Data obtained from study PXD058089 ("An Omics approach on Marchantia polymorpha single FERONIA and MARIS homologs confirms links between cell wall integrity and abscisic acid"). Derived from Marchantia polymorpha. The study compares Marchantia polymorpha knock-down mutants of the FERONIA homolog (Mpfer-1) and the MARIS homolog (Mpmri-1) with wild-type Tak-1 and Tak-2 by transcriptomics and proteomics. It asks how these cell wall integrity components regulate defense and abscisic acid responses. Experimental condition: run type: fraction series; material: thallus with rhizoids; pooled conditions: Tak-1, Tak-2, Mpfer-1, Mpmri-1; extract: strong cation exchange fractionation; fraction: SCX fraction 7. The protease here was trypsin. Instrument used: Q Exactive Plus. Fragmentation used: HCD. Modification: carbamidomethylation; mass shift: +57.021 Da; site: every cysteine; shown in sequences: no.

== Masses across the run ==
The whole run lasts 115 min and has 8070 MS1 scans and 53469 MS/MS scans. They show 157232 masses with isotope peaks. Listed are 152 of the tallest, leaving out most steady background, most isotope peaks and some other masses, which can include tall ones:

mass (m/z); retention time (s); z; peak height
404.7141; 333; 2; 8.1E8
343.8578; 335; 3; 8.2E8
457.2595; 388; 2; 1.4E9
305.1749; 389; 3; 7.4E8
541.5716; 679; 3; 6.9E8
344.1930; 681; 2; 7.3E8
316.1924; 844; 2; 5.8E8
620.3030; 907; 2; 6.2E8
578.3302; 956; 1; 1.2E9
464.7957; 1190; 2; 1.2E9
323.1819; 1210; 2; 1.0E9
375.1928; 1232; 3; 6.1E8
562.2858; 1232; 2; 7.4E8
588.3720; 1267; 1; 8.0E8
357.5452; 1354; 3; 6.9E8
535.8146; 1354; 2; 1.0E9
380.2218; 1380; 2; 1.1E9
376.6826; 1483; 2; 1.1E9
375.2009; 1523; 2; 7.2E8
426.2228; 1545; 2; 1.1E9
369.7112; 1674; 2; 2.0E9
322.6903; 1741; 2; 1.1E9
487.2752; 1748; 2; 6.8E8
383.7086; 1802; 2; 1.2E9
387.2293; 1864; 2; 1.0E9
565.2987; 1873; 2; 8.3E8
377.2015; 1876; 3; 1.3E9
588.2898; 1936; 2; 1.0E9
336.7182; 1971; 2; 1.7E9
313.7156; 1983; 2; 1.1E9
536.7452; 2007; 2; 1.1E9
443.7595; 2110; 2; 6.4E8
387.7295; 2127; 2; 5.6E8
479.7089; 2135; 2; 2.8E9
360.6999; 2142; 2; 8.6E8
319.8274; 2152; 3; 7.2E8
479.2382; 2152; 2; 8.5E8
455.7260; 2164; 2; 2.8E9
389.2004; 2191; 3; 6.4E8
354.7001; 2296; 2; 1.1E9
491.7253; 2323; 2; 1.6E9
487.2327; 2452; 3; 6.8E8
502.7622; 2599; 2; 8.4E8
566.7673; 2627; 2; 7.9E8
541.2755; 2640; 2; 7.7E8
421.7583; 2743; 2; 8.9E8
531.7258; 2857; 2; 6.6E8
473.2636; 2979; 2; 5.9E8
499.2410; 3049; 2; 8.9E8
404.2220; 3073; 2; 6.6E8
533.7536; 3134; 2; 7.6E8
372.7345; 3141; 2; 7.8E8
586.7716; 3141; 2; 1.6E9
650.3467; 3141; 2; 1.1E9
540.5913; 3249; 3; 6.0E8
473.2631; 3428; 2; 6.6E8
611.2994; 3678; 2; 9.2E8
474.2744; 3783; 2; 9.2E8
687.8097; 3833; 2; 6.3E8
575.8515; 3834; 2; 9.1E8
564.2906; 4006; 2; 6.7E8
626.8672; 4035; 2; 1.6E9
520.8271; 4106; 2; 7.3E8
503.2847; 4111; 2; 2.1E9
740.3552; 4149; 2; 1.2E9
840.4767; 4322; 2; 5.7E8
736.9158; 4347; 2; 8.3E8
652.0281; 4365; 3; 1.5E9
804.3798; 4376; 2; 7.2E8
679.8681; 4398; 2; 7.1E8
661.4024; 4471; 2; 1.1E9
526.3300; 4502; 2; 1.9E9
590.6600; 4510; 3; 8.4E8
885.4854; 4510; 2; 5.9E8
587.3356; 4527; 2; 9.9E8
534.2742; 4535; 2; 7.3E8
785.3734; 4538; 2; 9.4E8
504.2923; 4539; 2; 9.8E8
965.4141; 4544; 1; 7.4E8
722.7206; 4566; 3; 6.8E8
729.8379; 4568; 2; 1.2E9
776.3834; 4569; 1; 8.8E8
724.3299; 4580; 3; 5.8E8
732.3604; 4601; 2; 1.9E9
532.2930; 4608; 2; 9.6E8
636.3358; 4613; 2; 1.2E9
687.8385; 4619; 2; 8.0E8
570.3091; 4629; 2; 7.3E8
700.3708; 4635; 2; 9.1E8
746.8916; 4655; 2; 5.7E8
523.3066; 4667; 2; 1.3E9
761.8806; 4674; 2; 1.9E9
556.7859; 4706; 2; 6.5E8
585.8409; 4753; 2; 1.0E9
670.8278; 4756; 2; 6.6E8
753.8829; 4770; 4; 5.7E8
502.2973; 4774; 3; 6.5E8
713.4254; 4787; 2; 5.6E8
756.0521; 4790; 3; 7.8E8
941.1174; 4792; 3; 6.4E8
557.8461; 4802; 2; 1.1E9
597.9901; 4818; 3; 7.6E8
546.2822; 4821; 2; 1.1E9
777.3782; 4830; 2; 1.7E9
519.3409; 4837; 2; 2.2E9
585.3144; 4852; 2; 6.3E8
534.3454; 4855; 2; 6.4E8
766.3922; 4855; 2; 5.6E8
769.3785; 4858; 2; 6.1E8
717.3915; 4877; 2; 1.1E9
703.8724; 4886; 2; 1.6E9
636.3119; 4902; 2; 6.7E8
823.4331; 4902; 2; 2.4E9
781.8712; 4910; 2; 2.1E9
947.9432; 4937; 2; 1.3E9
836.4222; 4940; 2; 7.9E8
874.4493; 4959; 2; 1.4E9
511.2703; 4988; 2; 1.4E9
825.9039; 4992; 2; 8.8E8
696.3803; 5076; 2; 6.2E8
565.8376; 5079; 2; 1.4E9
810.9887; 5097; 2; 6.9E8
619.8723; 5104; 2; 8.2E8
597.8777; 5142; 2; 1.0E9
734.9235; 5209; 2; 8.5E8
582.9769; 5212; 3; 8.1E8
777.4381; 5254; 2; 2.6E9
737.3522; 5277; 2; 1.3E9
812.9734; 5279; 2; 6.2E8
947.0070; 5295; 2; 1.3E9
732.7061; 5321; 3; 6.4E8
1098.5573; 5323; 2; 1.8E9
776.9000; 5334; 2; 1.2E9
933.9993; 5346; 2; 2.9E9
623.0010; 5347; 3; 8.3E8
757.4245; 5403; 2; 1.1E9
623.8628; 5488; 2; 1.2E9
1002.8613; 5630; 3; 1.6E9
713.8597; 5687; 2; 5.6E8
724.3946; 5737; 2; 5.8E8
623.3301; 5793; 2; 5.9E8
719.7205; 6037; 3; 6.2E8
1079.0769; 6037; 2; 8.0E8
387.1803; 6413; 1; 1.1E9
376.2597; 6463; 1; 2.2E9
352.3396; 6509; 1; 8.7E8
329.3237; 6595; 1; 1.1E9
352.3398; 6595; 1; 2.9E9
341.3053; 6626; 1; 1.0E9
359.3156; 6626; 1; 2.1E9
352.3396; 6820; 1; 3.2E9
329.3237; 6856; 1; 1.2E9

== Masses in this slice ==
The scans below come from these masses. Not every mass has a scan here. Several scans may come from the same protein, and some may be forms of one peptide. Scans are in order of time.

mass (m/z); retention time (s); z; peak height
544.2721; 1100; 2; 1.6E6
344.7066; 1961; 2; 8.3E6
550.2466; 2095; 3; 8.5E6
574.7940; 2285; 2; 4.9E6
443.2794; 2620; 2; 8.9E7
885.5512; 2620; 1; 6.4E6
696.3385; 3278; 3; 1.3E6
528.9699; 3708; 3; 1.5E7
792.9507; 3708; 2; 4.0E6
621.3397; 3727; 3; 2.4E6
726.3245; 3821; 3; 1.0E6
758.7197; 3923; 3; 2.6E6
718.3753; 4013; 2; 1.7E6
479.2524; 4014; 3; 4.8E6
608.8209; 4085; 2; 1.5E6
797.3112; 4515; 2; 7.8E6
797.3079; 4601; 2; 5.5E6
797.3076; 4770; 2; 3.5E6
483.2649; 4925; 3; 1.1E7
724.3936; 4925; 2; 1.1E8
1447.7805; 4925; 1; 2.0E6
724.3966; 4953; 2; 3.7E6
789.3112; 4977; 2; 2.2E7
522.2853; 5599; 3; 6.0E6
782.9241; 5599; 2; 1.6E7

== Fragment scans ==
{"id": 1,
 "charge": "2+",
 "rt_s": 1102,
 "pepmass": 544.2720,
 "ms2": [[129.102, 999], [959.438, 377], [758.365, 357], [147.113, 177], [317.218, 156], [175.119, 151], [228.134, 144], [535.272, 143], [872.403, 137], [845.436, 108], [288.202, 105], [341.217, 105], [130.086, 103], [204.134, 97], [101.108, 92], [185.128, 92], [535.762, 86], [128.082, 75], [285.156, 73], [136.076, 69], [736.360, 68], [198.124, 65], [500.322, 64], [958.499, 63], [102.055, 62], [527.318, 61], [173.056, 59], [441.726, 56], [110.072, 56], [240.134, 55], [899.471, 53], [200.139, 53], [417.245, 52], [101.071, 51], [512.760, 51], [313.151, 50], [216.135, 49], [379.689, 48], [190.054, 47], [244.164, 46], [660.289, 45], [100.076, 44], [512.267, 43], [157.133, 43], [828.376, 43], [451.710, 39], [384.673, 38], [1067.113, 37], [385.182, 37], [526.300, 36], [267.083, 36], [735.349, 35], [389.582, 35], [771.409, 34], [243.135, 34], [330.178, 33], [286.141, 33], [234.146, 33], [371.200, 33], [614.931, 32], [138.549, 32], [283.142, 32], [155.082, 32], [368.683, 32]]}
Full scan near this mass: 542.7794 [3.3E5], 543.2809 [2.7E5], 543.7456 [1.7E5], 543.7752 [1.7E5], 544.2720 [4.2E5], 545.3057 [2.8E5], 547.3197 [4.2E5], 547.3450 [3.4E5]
Peptide call: KSNPEDELR (99%)
Marked peaks:
mz,ion
175.12,y_1
288.20,y_2
417.25,y_3
758.37,y_6
379.69,y_6++
872.40,y_7
959.44,y_8
216.14,b_2
330.18,b_3
198.12,b_2-H2O
313.15,b_3-NH3
101.11,a_1
535.27,precursor-H2O++
535.76,precursor-NH3++
102.06,immonium E

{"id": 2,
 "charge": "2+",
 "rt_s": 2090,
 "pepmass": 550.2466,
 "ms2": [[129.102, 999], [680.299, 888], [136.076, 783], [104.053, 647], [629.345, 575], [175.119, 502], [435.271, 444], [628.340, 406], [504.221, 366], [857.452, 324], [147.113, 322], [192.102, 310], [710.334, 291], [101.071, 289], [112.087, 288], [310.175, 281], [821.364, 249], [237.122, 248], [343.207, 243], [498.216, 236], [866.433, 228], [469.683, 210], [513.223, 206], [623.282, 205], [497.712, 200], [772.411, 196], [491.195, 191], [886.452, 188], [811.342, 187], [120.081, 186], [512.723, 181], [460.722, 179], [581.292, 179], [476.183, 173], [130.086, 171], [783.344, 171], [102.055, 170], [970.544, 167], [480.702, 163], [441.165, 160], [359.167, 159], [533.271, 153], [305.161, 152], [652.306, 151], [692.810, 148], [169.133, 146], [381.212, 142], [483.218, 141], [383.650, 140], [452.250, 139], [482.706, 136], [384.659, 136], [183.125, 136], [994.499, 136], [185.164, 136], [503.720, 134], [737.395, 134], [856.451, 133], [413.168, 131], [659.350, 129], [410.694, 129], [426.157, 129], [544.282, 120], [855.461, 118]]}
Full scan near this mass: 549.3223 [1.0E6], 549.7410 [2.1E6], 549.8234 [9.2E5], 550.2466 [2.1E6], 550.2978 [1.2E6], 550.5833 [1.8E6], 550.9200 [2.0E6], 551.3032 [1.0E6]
Peptide call: no confident match

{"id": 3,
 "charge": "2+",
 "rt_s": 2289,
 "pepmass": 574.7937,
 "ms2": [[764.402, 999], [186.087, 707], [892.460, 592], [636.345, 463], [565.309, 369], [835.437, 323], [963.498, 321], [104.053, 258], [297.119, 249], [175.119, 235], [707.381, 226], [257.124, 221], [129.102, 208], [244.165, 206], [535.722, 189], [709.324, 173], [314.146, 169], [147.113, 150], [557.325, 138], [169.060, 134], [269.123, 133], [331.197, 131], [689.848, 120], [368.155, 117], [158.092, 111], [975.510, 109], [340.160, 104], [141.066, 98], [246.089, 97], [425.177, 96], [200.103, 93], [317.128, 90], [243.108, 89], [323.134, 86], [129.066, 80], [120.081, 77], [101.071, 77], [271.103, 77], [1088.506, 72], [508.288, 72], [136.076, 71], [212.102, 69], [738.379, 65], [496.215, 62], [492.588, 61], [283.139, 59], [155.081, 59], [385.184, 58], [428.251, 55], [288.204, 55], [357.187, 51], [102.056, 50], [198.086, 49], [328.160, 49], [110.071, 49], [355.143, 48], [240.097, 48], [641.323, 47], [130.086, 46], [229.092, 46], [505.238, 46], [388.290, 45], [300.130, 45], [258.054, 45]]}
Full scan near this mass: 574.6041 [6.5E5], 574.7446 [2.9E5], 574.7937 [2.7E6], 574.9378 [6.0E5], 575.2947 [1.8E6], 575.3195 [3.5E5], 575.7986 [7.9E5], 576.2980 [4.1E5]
Peptide call: ANAGAGAAGGYLR (99%)
Marked peaks:
mz,ion
175.12,y_1
288.20,y_2
508.29,y_4
565.31,y_5
636.35,y_6
707.38,y_7
764.40,y_8
835.44,y_9
892.46,y_10
963.50,y_11
186.09,b_2
257.12,b_3
314.15,b_4
385.18,b_5
169.06,b_2-NH3
240.10,b_3-NH3
297.12,b_4-NH3
368.16,b_5-NH3
425.18,b_6-NH3
496.22,b_7-NH3
158.09,a_2
357.19,a_5
101.07,int(AG-CO)
129.07,int(AG)
200.10,int(AGA)
243.11,int(NAG)
136.08,immonium Y

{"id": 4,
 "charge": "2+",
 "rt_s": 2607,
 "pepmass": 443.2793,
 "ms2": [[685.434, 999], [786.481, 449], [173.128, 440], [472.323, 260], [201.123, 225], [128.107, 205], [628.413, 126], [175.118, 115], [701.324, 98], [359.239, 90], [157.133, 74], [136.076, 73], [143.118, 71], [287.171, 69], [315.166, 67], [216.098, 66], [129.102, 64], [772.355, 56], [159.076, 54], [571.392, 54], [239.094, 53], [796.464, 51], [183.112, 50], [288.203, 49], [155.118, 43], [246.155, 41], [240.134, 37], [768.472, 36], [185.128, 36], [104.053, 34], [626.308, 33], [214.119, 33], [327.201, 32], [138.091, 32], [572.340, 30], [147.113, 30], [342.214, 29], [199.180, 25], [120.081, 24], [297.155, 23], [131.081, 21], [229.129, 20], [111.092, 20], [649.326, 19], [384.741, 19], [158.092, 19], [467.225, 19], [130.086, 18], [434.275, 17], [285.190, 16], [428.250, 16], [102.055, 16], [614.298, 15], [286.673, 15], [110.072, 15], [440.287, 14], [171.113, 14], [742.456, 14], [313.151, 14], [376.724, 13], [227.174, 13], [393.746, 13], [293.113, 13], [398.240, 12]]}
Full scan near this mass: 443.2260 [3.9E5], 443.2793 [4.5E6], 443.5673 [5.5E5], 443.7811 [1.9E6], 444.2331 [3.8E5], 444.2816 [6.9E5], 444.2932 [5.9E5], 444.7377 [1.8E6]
Peptide call: VTGGVILAR (99%)
Marked peaks:
mz,ion
175.12,y_1
246.16,y_2
359.24,y_3
472.32,y_4
571.39,y_5
628.41,y_6
685.43,y_7
786.48,y_8
393.75,y_8++
201.12,b_2
315.17,b_4
158.09,y_1-NH3
229.13,y_2-NH3
342.21,y_3-NH3
768.47,y_8-H2O
384.74,y_8-H2O++
183.11,b_2-H2O
240.13,b_3-H2O
297.16,b_4-H2O
173.13,a_2
287.17,a_4
434.28,precursor-H2O++
131.08,int(TG-CO)
157.13,int(LA-CO)
159.08,int(TG)
185.13,int(LA)
199.18,int(IL-CO)
214.12,int(GGV)
216.10,int(TGG)
227.17,int(IL)
327.20,int(GGVI)

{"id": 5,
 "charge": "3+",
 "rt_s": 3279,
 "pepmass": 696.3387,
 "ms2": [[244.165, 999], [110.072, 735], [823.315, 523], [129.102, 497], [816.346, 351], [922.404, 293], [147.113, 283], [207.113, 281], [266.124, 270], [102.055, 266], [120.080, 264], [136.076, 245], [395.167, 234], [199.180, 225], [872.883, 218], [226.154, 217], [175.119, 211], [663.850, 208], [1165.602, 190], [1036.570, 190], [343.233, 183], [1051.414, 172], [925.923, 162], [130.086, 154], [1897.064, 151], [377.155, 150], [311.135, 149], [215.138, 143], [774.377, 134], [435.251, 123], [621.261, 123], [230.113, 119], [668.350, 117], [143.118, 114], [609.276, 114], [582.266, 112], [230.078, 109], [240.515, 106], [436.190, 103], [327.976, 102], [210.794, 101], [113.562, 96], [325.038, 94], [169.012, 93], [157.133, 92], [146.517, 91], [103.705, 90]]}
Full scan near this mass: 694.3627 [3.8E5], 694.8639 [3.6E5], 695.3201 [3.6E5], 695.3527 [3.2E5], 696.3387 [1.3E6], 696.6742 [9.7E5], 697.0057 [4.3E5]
Peptide call: HQEPESDVENSEIHLVPK (99%)
Marked peaks:
mz,ion
147.11,y_1
244.17,y_2
343.23,y_3
1036.57,y_9
1165.60,y_10
266.12,b_2
395.17,b_3
621.26,b_5
311.14,b_5++
823.32,b_7
1051.41,b_9
816.35,b_14++
872.88,b_15++
129.10,y_1-H2O
130.09,y_1-NH3
226.15,y_2-H2O
377.16,b_3-H2O
102.06,immonium E
110.07,immonium H

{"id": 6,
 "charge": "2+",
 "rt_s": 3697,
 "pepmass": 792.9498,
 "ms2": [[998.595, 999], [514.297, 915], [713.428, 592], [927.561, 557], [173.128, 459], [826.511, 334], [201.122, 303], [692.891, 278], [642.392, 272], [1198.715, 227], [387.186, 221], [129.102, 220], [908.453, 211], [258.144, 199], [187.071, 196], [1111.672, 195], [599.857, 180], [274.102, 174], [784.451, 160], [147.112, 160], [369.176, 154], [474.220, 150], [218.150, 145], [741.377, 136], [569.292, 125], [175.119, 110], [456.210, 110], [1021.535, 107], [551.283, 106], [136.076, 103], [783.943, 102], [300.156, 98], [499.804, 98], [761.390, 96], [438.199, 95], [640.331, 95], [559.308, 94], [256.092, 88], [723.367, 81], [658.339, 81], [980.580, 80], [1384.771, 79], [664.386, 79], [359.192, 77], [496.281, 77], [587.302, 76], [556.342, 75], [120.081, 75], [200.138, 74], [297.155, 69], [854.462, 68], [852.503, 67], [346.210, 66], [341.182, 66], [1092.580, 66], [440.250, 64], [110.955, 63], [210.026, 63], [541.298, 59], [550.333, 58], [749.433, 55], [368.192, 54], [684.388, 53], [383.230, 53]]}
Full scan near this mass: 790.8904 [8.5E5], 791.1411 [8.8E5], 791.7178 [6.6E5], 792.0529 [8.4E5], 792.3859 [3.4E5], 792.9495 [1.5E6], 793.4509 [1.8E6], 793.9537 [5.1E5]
Peptide call: SLGESIATIAKPAQAK (99%)
Marked peaks:
mz,ion
147.11,y_1
218.15,y_2
346.21,y_3
514.30,y_5
642.39,y_6
713.43,y_7
826.51,y_8
927.56,y_9
998.60,y_10
499.80,y_10++
1111.67,y_11
556.34,y_11++
1198.72,y_12
599.86,y_12++
664.39,y_13++
1384.77,y_14
692.89,y_14++
749.43,y_15++
201.12,b_2
258.14,b_3
387.19,b_4
474.22,b_5
587.30,b_6
658.34,b_7
129.10,y_1-H2O
200.14,y_2-H2O
980.58,y_10-H2O
369.18,b_4-H2O
456.21,b_5-H2O
569.29,b_6-H2O
640.33,b_7-H2O
741.38,b_8-H2O
854.46,b_9-H2O
173.13,a_2
359.19,a_4
559.31,a_6
783.94,precursor-H2O++
187.07,int(GE)
256.09,int(GES-H2O)
274.10,int(GES)
297.16,int(PAQ)
300.16,int(LGE)
368.19,int(PAQA)
784.45,precursor-H2O++ M+1

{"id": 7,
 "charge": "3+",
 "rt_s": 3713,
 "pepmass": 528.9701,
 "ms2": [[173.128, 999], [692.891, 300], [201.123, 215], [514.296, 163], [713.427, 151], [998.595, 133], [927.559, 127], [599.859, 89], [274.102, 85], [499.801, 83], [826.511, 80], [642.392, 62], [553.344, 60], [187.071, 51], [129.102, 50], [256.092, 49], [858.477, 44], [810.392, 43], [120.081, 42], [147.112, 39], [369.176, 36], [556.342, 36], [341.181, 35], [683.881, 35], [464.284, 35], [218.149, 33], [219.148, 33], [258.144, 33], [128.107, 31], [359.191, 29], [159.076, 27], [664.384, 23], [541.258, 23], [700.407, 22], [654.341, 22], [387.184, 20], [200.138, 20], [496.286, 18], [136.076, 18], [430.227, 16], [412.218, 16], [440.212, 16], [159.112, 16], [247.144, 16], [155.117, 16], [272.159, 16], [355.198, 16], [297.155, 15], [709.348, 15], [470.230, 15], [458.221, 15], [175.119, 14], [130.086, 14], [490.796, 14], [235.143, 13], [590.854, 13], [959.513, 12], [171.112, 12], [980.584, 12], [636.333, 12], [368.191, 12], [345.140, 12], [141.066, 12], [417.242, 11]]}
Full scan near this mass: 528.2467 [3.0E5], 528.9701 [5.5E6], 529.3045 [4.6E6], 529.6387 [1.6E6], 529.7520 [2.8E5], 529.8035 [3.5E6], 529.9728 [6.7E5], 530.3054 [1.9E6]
The same neutral mass as scan 6, in a different charge state and at about the same time. Shared peaks include scan 6's y_8, y_9, y_10, y_10++, y_11++, y_12++, y_13++ and y_14++.
Peptide call: SLGESIATIAKPAQAK (99%)
Marked peaks:
mz,ion
147.11,y_1
218.15,y_2
417.24,y_4
514.30,y_5
642.39,y_6
713.43,y_7
826.51,y_8
927.56,y_9
464.28,y_9++
998.60,y_10
499.80,y_10++
556.34,y_11++
599.86,y_12++
664.38,y_13++
692.89,y_14++
201.12,b_2
258.14,b_3
387.18,b_4
129.10,y_1-H2O
130.09,y_1-NH3
200.14,y_2-H2O
980.58,y_10-H2O
490.80,y_10-H2O++
590.85,y_12-H2O++
683.88,y_14-H2O++
369.18,b_4-H2O
173.13,a_2
159.08,int(GE-CO)
171.11,int(LG)
187.07,int(GE)
256.09,int(GES-H2O)
272.16,int(SIA)
274.10,int(GES)
297.16,int(PAQ)
368.19,int(PAQA)
Probable co-eluting peptide: VTGTFPPLAR, 2+, precursor 529.80. Ions: y_1 175.12, b_4 359.19, y_5 553.34, y_6 700.41, y_8 858.48

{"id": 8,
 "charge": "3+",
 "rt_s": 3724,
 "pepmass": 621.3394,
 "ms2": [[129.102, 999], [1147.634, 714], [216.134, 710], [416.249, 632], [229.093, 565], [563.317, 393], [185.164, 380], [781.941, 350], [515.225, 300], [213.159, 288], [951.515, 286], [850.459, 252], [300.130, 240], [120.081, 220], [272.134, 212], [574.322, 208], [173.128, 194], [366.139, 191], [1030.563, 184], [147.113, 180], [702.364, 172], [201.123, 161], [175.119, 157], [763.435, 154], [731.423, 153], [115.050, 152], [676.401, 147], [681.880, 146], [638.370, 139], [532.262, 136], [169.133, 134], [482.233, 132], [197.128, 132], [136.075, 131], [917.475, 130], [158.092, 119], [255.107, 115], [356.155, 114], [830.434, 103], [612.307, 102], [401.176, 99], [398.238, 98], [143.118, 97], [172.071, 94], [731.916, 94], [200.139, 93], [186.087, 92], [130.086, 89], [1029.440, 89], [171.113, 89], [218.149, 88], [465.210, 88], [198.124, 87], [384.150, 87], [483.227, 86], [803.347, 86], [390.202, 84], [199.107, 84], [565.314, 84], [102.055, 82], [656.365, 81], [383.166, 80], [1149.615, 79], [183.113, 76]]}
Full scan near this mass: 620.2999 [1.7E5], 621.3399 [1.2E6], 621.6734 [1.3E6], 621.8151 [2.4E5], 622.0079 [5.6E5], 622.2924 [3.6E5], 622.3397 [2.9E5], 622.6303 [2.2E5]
Peptide call: GGNATVSKPVTSSLFPTAK (99%)
Marked peaks:
mz,ion
147.11,y_1
218.15,y_2
416.25,y_4
563.32,y_5
676.40,y_6
763.44,y_7
850.46,y_8
951.52,y_9
1147.63,y_11
574.32,y_11++
638.37,y_12++
681.88,y_13++
731.42,y_14++
781.94,y_15++
115.05,b_2
229.09,b_3
300.13,b_4
401.18,b_5
129.10,y_1-H2O
130.09,y_1-NH3
200.14,y_2-H2O
201.12,y_2-NH3
398.24,y_4-H2O
565.31,y_11-H2O++
383.17,b_5-H2O
384.15,b_5-NH3
482.23,b_6-H2O
272.13,a_4
158.09,int(NA-CO)
169.13,int(PV-CO)
171.11,int(PT-CO)
172.07,int(GN)
186.09,int(NA)
197.13,int(PV)
198.12,int(SK-H2O)
199.11,int(PT)
216.13,int(SK)
120.08,immonium F

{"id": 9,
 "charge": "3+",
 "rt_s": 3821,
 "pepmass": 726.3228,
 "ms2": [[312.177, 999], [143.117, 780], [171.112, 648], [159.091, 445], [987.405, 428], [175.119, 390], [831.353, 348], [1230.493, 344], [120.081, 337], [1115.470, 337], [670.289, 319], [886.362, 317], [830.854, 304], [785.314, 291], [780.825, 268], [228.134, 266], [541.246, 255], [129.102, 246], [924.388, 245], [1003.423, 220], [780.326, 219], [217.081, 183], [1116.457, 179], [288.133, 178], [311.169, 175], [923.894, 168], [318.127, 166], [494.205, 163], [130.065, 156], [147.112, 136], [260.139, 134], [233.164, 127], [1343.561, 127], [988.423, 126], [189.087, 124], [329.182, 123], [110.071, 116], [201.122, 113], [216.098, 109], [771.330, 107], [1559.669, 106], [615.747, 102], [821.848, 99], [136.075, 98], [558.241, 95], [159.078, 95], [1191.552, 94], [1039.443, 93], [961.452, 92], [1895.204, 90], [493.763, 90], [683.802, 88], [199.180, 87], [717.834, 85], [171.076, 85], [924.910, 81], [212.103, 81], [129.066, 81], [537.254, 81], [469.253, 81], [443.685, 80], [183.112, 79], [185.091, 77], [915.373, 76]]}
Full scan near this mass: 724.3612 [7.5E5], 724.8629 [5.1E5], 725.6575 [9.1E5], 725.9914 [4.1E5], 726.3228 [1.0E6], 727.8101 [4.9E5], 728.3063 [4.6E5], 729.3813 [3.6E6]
Peptide call: VAGTWTSEIDGATTDEGGDHR at M+2 (90%)
Marked peaks:
mz,ion
175.12,y_1
312.18,y_2
541.25,y_5
670.29,y_6
785.31,y_7
886.36,y_8
443.69,y_8++
987.41,y_9
494.21,y_9++
1115.47,y_11
558.24,y_11++
1230.49,y_12
615.75,y_12++
780.33,y_15++
830.85,y_16++
923.89,y_17++
171.11,b_2
228.13,b_3
329.18,b_4
771.33,y_15-H2O++
821.85,y_16-H2O++
915.37,y_17-NH3++
311.17,b_4-H2O
143.12,a_2
129.07,int(AG)
159.08,int(GT)
171.08,int(TS-H2O)
189.09,int(TS)
217.08,int(SE)
260.14,int(TW-CO)
288.13,int(TW)
318.13,int(TSE)
110.07,immonium H
159.09,immonium W
780.83,y_15++ M+1
831.35,y_16++ M+1
924.39,y_17++ M+1

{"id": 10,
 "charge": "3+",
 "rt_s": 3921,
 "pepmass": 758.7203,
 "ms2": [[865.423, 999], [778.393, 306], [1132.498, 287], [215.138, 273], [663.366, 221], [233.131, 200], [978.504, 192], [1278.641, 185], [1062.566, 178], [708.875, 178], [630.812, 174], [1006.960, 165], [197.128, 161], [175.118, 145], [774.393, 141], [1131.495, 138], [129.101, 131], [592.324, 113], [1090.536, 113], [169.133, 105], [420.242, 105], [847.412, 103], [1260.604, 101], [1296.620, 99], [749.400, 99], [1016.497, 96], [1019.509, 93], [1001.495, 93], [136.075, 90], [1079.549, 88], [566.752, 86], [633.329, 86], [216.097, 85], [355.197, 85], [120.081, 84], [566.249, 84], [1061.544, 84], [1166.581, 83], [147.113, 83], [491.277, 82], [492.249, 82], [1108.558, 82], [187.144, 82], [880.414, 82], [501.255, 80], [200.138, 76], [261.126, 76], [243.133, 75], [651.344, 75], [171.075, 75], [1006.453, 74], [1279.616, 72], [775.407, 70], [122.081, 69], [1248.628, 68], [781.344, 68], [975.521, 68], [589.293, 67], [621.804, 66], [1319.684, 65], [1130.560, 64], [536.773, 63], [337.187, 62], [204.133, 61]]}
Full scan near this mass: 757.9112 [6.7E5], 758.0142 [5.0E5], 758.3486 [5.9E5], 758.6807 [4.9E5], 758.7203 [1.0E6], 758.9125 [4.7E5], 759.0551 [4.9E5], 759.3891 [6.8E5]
Peptide call: ELGTIHPSTTASTISDATASSVK (99%)
Marked peaks:
mz,ion
147.11,y_1
420.24,y_4
491.28,y_5
592.32,y_6
663.37,y_7
778.39,y_8
865.42,y_9
978.50,y_10
1079.55,y_11
1166.58,y_12
1016.50,y_21++
243.13,b_2
651.34,b_6
1108.56,b_11
1296.62,b_13
129.10,y_1-H2O
847.41,y_9-H2O
1061.54,y_11-H2O
633.33,b_6-H2O
1019.51,b_10-H2O
1090.54,b_11-H2O
589.29,b_12-H2O++
1278.64,b_13-H2O
215.14,a_2

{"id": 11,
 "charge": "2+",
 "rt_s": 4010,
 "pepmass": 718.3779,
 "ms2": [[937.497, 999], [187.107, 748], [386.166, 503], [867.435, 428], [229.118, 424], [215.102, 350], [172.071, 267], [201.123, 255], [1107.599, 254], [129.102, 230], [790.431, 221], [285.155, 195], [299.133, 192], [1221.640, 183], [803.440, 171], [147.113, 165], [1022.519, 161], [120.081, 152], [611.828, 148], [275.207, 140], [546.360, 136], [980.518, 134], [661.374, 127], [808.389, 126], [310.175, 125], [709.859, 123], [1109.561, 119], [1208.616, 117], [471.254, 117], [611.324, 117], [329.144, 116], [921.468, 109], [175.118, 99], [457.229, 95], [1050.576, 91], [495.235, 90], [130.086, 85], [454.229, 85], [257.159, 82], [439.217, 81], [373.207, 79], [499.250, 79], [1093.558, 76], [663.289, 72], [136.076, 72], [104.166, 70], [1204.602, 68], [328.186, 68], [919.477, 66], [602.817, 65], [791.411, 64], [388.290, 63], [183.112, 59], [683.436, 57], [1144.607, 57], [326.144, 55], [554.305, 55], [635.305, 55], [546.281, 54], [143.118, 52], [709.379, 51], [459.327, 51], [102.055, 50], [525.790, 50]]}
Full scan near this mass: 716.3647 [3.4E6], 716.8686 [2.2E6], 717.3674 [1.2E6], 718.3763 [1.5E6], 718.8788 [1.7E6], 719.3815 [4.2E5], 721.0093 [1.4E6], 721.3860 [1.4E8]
Peptide call: DVNGIFEDSALKK (99%)
Marked peaks:
mz,ion
147.11,y_1
275.21,y_2
388.29,y_3
459.33,y_4
546.36,y_5
790.43,y_7
937.50,y_8
1050.58,y_9
525.79,y_9++
1107.60,y_10
554.31,y_10++
1221.64,y_11
611.32,y_11++
215.10,b_2
329.14,b_3
386.17,b_4
499.25,b_5
129.10,y_1-H2O
130.09,y_1-NH3
919.48,y_8-H2O
602.82,y_11-NH3++
187.11,a_2
471.25,a_5
709.86,precursor-NH3++
172.07,int(NG)
285.16,int(NGI)
102.06,immonium E
120.08,immonium F
611.83,y_11++ M+1

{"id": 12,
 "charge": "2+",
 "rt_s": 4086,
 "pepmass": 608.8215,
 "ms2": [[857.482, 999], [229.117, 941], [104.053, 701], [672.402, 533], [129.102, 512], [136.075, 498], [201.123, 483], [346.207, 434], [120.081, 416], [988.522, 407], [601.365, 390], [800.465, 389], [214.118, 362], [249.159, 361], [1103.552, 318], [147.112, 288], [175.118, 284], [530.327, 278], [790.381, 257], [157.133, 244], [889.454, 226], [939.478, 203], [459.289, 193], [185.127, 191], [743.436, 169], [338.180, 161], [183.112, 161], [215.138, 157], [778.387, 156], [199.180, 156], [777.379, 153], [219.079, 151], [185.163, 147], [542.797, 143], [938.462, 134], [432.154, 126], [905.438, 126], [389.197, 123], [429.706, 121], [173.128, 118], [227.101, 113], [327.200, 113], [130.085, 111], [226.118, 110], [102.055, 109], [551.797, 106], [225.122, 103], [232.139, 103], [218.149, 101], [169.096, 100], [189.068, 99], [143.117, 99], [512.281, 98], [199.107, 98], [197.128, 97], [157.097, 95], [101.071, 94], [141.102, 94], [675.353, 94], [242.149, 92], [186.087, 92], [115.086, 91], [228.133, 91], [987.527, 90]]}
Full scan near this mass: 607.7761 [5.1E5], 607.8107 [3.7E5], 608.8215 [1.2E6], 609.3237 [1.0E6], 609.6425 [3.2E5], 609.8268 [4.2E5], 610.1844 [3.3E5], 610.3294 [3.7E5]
Peptide call: IDMGGAAAAIGAAK (99%)
Marked peaks:
mz,ion
147.11,y_1
218.15,y_2
346.21,y_4
459.29,y_5
530.33,y_6
601.37,y_7
672.40,y_8
743.44,y_9
800.47,y_10
857.48,y_11
988.52,y_12
1103.55,y_13
229.12,b_2
129.10,y_1-H2O
130.09,y_1-NH3
201.12,a_2
157.13,int(AI-CO)
185.13,int(AI)
186.09,int(GGA)
189.07,int(MG)
214.12,int(AAA)
242.15,int(AIG)
327.20,int(AAAI)
104.05,immonium M

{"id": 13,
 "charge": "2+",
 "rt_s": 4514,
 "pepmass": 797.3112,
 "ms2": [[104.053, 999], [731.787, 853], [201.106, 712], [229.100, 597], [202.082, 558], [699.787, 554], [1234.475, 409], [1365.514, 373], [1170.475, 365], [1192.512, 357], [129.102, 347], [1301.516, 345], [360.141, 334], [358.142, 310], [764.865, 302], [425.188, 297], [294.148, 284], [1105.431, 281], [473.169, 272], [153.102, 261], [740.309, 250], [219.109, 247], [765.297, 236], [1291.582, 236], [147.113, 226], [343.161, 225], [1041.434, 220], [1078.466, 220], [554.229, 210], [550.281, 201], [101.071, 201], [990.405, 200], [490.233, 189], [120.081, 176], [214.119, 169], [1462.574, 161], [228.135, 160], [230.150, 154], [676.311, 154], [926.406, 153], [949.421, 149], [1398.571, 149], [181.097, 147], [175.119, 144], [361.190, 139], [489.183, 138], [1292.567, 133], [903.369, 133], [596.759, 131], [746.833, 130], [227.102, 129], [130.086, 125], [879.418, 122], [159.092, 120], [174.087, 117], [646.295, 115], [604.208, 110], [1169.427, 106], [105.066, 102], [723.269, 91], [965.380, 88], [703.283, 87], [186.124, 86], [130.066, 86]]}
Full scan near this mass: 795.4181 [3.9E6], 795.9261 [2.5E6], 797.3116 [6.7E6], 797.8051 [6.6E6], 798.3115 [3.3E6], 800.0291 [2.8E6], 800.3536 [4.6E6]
Peptide call: MPMEDSYWEMM[+15.9949]K (95%)
Marked peaks:
mz,ion
147.11,y_1
294.15,y_2
425.19,y_3
554.23,y_4
740.31,y_5
903.37,y_6
990.41,y_7
1105.43,y_8
1234.48,y_9
1365.51,y_10
1462.57,y_11
731.79,y_11++
229.10,b_2
360.14,b_3
489.18,b_4
604.21,b_5
1169.43,b_9
129.10,y_1-H2O
130.09,y_1-NH3
230.15,y_2-CH4SO
361.19,y_3-CH4SO
490.23,y_4-CH4SO
676.31,y_5-CH4SO
926.41,y_7-CH4SO
1041.43,y_8-CH4SO
1170.48,y_9-CH4SO
1301.52,y_10-CH4SO
1398.57,y_11-CH4SO
699.79,y_11-CH4SO++
723.27,y_11-NH3++
201.11,a_2
358.14,int(PME)
473.17,int(PMED)
104.05,immonium M
159.09,immonium W

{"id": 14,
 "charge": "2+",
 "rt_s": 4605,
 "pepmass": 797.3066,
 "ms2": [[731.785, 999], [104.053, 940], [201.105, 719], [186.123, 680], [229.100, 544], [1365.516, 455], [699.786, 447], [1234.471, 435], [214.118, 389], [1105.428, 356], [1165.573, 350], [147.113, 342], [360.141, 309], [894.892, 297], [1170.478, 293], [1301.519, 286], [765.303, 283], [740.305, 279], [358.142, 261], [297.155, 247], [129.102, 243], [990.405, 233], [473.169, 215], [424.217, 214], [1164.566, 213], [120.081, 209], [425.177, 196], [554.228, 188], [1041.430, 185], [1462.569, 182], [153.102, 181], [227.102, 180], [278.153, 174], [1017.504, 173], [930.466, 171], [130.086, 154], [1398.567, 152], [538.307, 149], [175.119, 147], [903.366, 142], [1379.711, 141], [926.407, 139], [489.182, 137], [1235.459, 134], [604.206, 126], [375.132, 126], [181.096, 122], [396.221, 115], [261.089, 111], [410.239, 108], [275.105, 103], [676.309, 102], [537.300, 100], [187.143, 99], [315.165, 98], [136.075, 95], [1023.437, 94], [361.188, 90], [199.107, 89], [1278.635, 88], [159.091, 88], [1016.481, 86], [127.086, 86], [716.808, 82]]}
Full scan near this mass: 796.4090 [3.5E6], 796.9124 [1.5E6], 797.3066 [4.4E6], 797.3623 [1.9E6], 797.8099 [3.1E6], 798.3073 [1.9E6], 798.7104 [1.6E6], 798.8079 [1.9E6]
The same precursor as scan 13, but 2 min later. A modification may sit on another residue here, which would move the fragments between the two sites. Recurring here: scan 13's y_5, y_6, y_7, y_8, y_9, y_10, y_11 and y_11++.
Peptide call: MPMEDSYWEM[+15.9949]MK (95%)
Marked peaks:
mz,ion
147.11,y_1
278.15,y_2
554.23,y_4
740.31,y_5
903.37,y_6
990.41,y_7
1105.43,y_8
1234.47,y_9
1365.52,y_10
1462.57,y_11
731.79,y_11++
229.10,b_2
360.14,b_3
489.18,b_4
604.21,b_5
129.10,y_1-H2O
130.09,y_1-NH3
361.19,y_3-CH4SO
676.31,y_5-CH4SO
926.41,y_7-CH4SO
1041.43,y_8-CH4SO
1170.48,y_9-CH4SO
1301.52,y_10-CH4SO
1398.57,y_11-CH4SO
699.79,y_11-CH4SO++
201.11,a_2
765.30,precursor-CH4SO++
261.09,int(ME)
358.14,int(PME)
473.17,int(PMED)
104.05,immonium M
136.08,immonium Y
159.09,immonium W

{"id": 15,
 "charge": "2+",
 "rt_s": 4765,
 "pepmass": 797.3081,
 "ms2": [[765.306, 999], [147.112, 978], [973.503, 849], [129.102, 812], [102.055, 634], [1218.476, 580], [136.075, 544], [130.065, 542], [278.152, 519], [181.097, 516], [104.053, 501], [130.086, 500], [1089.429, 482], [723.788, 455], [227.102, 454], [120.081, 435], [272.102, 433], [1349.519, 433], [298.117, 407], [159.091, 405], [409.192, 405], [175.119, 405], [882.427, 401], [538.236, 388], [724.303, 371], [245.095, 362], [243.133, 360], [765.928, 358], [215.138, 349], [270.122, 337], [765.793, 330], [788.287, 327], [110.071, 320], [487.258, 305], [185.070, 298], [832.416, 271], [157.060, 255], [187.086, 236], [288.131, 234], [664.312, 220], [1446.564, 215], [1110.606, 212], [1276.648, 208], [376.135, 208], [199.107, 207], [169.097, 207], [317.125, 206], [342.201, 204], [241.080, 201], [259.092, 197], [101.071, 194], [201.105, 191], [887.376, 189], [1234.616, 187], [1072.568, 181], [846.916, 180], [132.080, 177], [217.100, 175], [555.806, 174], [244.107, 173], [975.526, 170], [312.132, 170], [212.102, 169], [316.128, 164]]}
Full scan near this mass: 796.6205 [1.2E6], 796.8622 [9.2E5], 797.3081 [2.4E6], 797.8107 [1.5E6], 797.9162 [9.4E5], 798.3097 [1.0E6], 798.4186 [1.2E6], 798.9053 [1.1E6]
Peptide call: M[+15.9949]PMEDSYWEMMK (99%)
Marked peaks:
mz,ion
147.11,y_1
278.15,y_2
409.19,y_3
538.24,y_4
887.38,y_6
1089.43,y_8
1218.48,y_9
1349.52,y_10
1446.56,y_11
723.79,y_11++
245.10,b_2
376.14,b_3
129.10,y_1-H2O
130.09,y_1-NH3
181.10,b_2-CH4SO
217.10,a_2
765.31,precursor-CH4SO++
102.06,immonium E
104.05,immonium M
136.08,immonium Y
159.09,immonium W

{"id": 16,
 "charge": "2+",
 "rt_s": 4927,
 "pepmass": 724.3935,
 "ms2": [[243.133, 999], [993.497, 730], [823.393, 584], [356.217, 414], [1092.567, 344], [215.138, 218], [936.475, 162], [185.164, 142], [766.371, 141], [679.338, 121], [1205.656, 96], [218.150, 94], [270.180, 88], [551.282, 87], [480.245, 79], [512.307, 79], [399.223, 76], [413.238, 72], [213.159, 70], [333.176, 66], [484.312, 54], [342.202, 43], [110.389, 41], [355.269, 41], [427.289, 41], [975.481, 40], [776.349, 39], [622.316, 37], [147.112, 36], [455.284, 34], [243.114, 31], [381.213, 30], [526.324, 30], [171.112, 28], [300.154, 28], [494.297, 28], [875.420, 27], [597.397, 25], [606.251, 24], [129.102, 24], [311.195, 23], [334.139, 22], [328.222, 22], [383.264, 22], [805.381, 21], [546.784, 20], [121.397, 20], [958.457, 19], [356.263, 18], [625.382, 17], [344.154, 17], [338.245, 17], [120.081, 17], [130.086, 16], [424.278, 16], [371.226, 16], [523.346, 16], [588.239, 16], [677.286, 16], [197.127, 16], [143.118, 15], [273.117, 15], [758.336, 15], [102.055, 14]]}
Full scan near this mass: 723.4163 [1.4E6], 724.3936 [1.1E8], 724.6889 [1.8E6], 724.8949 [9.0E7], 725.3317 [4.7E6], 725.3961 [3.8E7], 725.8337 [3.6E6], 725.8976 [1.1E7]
Peptide call: LEIVGLGSGAAFDAK (99%)
Marked peaks:
mz,ion
147.11,y_1
218.15,y_2
333.18,y_3
480.25,y_4
551.28,y_5
622.32,y_6
679.34,y_7
766.37,y_8
823.39,y_9
936.48,y_10
993.50,y_11
1092.57,y_12
546.78,y_12++
1205.66,y_13
243.13,b_2
356.22,b_3
455.28,b_4
512.31,b_5
129.10,y_1-H2O
130.09,y_1-NH3
805.38,y_9-H2O
975.48,y_11-H2O
494.30,b_5-H2O
215.14,a_2
328.22,a_3
427.29,a_4
484.31,a_5
143.12,int(GL-CO)
171.11,int(GL)
185.16,int(IV-CO)
213.16,int(IV)
270.18,int(IVG)
273.12,int(GSGA)
334.14,int(AFD)
342.20,int(EIV)
383.26,int(IVGL)
399.22,int(EIVG)
102.06,immonium E
120.08,immonium F

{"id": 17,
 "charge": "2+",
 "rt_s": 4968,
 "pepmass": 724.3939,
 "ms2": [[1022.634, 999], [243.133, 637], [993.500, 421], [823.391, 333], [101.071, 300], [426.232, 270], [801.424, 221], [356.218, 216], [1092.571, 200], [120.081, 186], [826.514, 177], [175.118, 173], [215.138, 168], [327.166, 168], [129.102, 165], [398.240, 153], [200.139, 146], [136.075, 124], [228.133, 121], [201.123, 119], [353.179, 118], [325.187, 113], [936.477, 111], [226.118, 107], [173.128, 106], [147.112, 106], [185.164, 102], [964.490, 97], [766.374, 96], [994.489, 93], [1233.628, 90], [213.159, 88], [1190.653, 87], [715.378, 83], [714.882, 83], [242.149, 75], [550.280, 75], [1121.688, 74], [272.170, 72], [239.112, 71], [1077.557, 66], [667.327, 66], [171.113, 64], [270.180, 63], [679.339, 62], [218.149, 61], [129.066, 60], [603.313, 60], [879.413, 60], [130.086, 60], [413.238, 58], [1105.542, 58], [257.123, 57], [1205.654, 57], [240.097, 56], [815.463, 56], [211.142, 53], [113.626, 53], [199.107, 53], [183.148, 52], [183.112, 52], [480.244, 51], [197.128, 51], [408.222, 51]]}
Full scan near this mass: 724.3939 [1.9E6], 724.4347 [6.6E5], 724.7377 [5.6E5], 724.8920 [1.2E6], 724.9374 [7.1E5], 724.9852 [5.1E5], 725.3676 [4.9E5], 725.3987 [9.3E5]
Same precursor as scan 16. Recurring here: that scan's y_4, y_7, y_8, y_9, y_10, y_11, y_12 and y_13.
Peptide call: LEIVGLGSGAAFDAK (99%)
Marked peaks:
mz,ion
147.11,y_1
218.15,y_2
480.24,y_4
679.34,y_7
766.37,y_8
823.39,y_9
936.48,y_10
993.50,y_11
1092.57,y_12
1205.65,y_13
243.13,b_2
356.22,b_3
129.10,y_1-H2O
130.09,y_1-NH3
200.14,y_2-H2O
201.12,y_2-NH3
215.14,a_2
715.38,precursor-H2O++
228.13,int(GLG)
270.18,int(IVG)
120.08,immonium F

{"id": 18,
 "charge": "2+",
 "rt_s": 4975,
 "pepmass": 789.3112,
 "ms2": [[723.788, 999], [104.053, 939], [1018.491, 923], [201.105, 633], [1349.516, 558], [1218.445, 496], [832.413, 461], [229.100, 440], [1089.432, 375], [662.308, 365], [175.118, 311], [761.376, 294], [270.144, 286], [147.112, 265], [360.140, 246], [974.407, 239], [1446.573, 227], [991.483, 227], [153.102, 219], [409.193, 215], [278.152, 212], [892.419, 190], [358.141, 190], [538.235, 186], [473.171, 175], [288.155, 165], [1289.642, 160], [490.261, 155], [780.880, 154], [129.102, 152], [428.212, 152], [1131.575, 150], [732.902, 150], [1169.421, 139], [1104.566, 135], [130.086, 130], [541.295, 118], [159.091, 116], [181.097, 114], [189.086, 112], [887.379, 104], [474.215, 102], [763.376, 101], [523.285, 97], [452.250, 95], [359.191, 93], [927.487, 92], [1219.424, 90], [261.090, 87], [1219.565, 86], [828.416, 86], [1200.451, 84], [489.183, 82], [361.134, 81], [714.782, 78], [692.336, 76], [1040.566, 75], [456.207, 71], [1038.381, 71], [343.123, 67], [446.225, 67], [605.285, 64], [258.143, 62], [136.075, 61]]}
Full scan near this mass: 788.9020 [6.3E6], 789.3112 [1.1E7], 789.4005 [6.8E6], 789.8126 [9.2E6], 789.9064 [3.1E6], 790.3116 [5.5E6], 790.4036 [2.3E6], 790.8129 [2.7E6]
Against scan 14, this peptide measures about 15.99 Da lighter. Recurring here: scan 14's b_2, b_3, b_4, y_1 and y_2. Moved by the same mass: that scan's y_4 to 538.24, y_6 to 887.38, y_7 to 974.41, y_8 to 1089.43, y_10 to 1349.52.
Peptide call: MPMEDSYWEMMK (99%)
Marked peaks:
mz,ion
147.11,y_1
278.15,y_2
409.19,y_3
538.24,y_4
887.38,y_6
974.41,y_7
1089.43,y_8
1349.52,y_10
1446.57,y_11
723.79,y_11++
229.10,b_2
360.14,b_3
489.18,b_4
1169.42,b_9
129.10,y_1-H2O
130.09,y_1-NH3
714.78,y_11-H2O++
201.11,a_2
261.09,int(ME)
358.14,int(PME)
473.17,int(PMED)
104.05,immonium M
136.08,immonium Y
159.09,immonium W
Probable co-eluting peptide: TSVASIWAVGDVTDR, 2+, precursor 788.90. Ions: y_1 175.12, b_2 189.09, b_3 288.16, b_4 359.19, b_5 446.23, y_4 490.26, y_5 605.29, y_6 662.31, y_7 761.38, y_8 832.41, y_9 1018.49, y_10 1131.58, y_12 1289.64

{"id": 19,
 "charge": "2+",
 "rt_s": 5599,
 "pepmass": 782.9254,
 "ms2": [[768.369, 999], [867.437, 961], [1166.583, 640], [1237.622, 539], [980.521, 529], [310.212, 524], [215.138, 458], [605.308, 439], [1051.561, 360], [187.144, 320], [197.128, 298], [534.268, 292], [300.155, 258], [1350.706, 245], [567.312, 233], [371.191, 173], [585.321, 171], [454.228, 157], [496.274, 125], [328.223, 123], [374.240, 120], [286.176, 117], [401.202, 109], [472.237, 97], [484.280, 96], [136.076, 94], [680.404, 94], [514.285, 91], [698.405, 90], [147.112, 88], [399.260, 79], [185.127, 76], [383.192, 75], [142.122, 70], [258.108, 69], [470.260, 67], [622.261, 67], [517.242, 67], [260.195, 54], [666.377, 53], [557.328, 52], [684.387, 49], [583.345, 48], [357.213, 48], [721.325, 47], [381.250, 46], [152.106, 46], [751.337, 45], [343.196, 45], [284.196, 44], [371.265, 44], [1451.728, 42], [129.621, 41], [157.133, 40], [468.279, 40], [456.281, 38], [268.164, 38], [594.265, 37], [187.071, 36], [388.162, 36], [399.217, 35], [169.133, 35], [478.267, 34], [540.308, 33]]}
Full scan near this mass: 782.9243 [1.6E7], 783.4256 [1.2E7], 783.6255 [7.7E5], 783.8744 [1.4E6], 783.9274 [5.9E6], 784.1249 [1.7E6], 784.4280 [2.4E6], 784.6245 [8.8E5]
Peptide call: LTLADALVYACNLK (99%)
Marked peaks:
mz,ion
147.11,y_1
260.20,y_2
374.24,y_3
534.27,y_4
605.31,y_5
768.37,y_6
867.44,y_7
980.52,y_8
1051.56,y_9
1166.58,y_10
1237.62,y_11
1350.71,y_12
215.14,b_2
328.22,b_3
399.26,b_4
514.29,b_5
585.32,b_6
698.41,b_7
357.21,y_3-NH3
517.24,y_4-NH3
751.34,y_6-NH3
197.13,b_2-H2O
310.21,b_3-H2O
381.25,b_4-H2O
496.27,b_5-H2O
567.31,b_6-H2O
680.40,b_7-H2O
187.14,a_2
371.27,a_4
557.33,a_6
157.13,int(LA-CO)
185.13,int(LA)
187.07,int(AD)
258.11,int(ADA)
268.16,int(TLA-H2O)
284.20,int(ALV)
286.18,int(TLA)
300.16,int(LAD)
371.19,int(LADA)
388.16,int(CNL)
401.20,int(TLAD)
136.08,immonium Y

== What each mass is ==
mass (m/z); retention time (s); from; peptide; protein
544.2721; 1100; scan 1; KSNPEDELR; Uncharacterized protein (A0A176VJ60)
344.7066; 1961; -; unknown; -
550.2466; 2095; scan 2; unknown; -
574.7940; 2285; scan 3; ANAGAGAAGGYLR; Protein transport protein sec16 (A0A176W5R0)
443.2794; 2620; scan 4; VTGGVILAR; Cytosol aminopeptidase domain-containing protein (A0A176WSD8)
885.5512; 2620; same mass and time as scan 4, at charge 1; VTGGVILAR; Cytosol aminopeptidase domain-containing protein (A0A176WSD8)
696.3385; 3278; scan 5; HQEPESDVENSEIHLVPK; Uncharacterized protein (A0A176VJ60)
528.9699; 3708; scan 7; SLGESIATIAKPAQAK; Cytosol aminopeptidase domain-containing protein (A0A176WSD8)
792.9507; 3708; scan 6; SLGESIATIAKPAQAK; Cytosol aminopeptidase domain-containing protein (A0A176WSD8)
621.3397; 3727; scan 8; GGNATVSKPVTSSLFPTAK; Protein transport protein sec16 (A0A176W5R0)
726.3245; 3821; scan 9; VAGTWTSEIDGATTDEGGDHR at M+2; Uncharacterized protein (A0A176VJ60)
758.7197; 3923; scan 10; ELGTIHPSTTASTISDATASSVK; Protein transport protein sec16 (A0A176W5R0)
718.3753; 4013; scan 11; DVNGIFEDSALKK; Cytosol aminopeptidase domain-containing protein (A0A176WSD8)
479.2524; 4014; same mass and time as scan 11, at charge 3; DVNGIFEDSALKK; Cytosol aminopeptidase domain-containing protein (A0A176WSD8)
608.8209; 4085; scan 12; IDMGGAAAAIGAAK; Cytosol aminopeptidase domain-containing protein (A0A176WSD8)
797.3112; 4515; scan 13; MPMEDSYWEMM[+15.9949]K; Cytosol aminopeptidase domain-containing protein (A0A176WSD8)
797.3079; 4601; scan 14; MPMEDSYWEM[+15.9949]MK; Cytosol aminopeptidase domain-containing protein (A0A176WSD8)
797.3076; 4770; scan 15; M[+15.9949]PMEDSYWEMMK; Cytosol aminopeptidase domain-containing protein (A0A176WSD8)
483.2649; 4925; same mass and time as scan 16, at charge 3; LEIVGLGSGAAFDAK; Cytosol aminopeptidase domain-containing protein (A0A176WSD8)
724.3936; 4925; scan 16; LEIVGLGSGAAFDAK; Cytosol aminopeptidase domain-containing protein (A0A176WSD8)
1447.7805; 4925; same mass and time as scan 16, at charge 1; LEIVGLGSGAAFDAK; Cytosol aminopeptidase domain-containing protein (A0A176WSD8)
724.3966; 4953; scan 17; LEIVGLGSGAAFDAK; Cytosol aminopeptidase domain-containing protein (A0A176WSD8)
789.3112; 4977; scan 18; MPMEDSYWEMMK; Cytosol aminopeptidase domain-containing protein (A0A176WSD8)
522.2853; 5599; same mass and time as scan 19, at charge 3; LTLADALVYACNLK; Cytosol aminopeptidase domain-containing protein (A0A176WSD8)
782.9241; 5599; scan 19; LTLADALVYACNLK; Cytosol aminopeptidase domain-containing protein (A0A176WSD8)

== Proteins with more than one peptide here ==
- Scans 1, 5 and 9: 3 peptides of Uncharacterized protein (AXG93_3256s1570, A0A176VJ60). These scans cover residues 108-128, 371-388 and 426-434 of its 952 residues.
- Scans 3, 8 and 10: 3 peptides of Protein transport protein sec16 (AXG93_2490s1400, A0A176W5R0). These scans cover residues 195-217, 1352-1364 and 1476-1494 of its 1733 residues.
- Scans 4, 6, 7, 11, 12, 13, 14, 15, 16, 17, 18 and 19: 7 peptides of Cytosol aminopeptidase domain-containing protein (AXG93_1154s2100, A0A176WSD8). These scans cover residues 348-360, 416-431, 481-495, 502-510, 616-629, 682-695 and 745-756 of its 824 residues.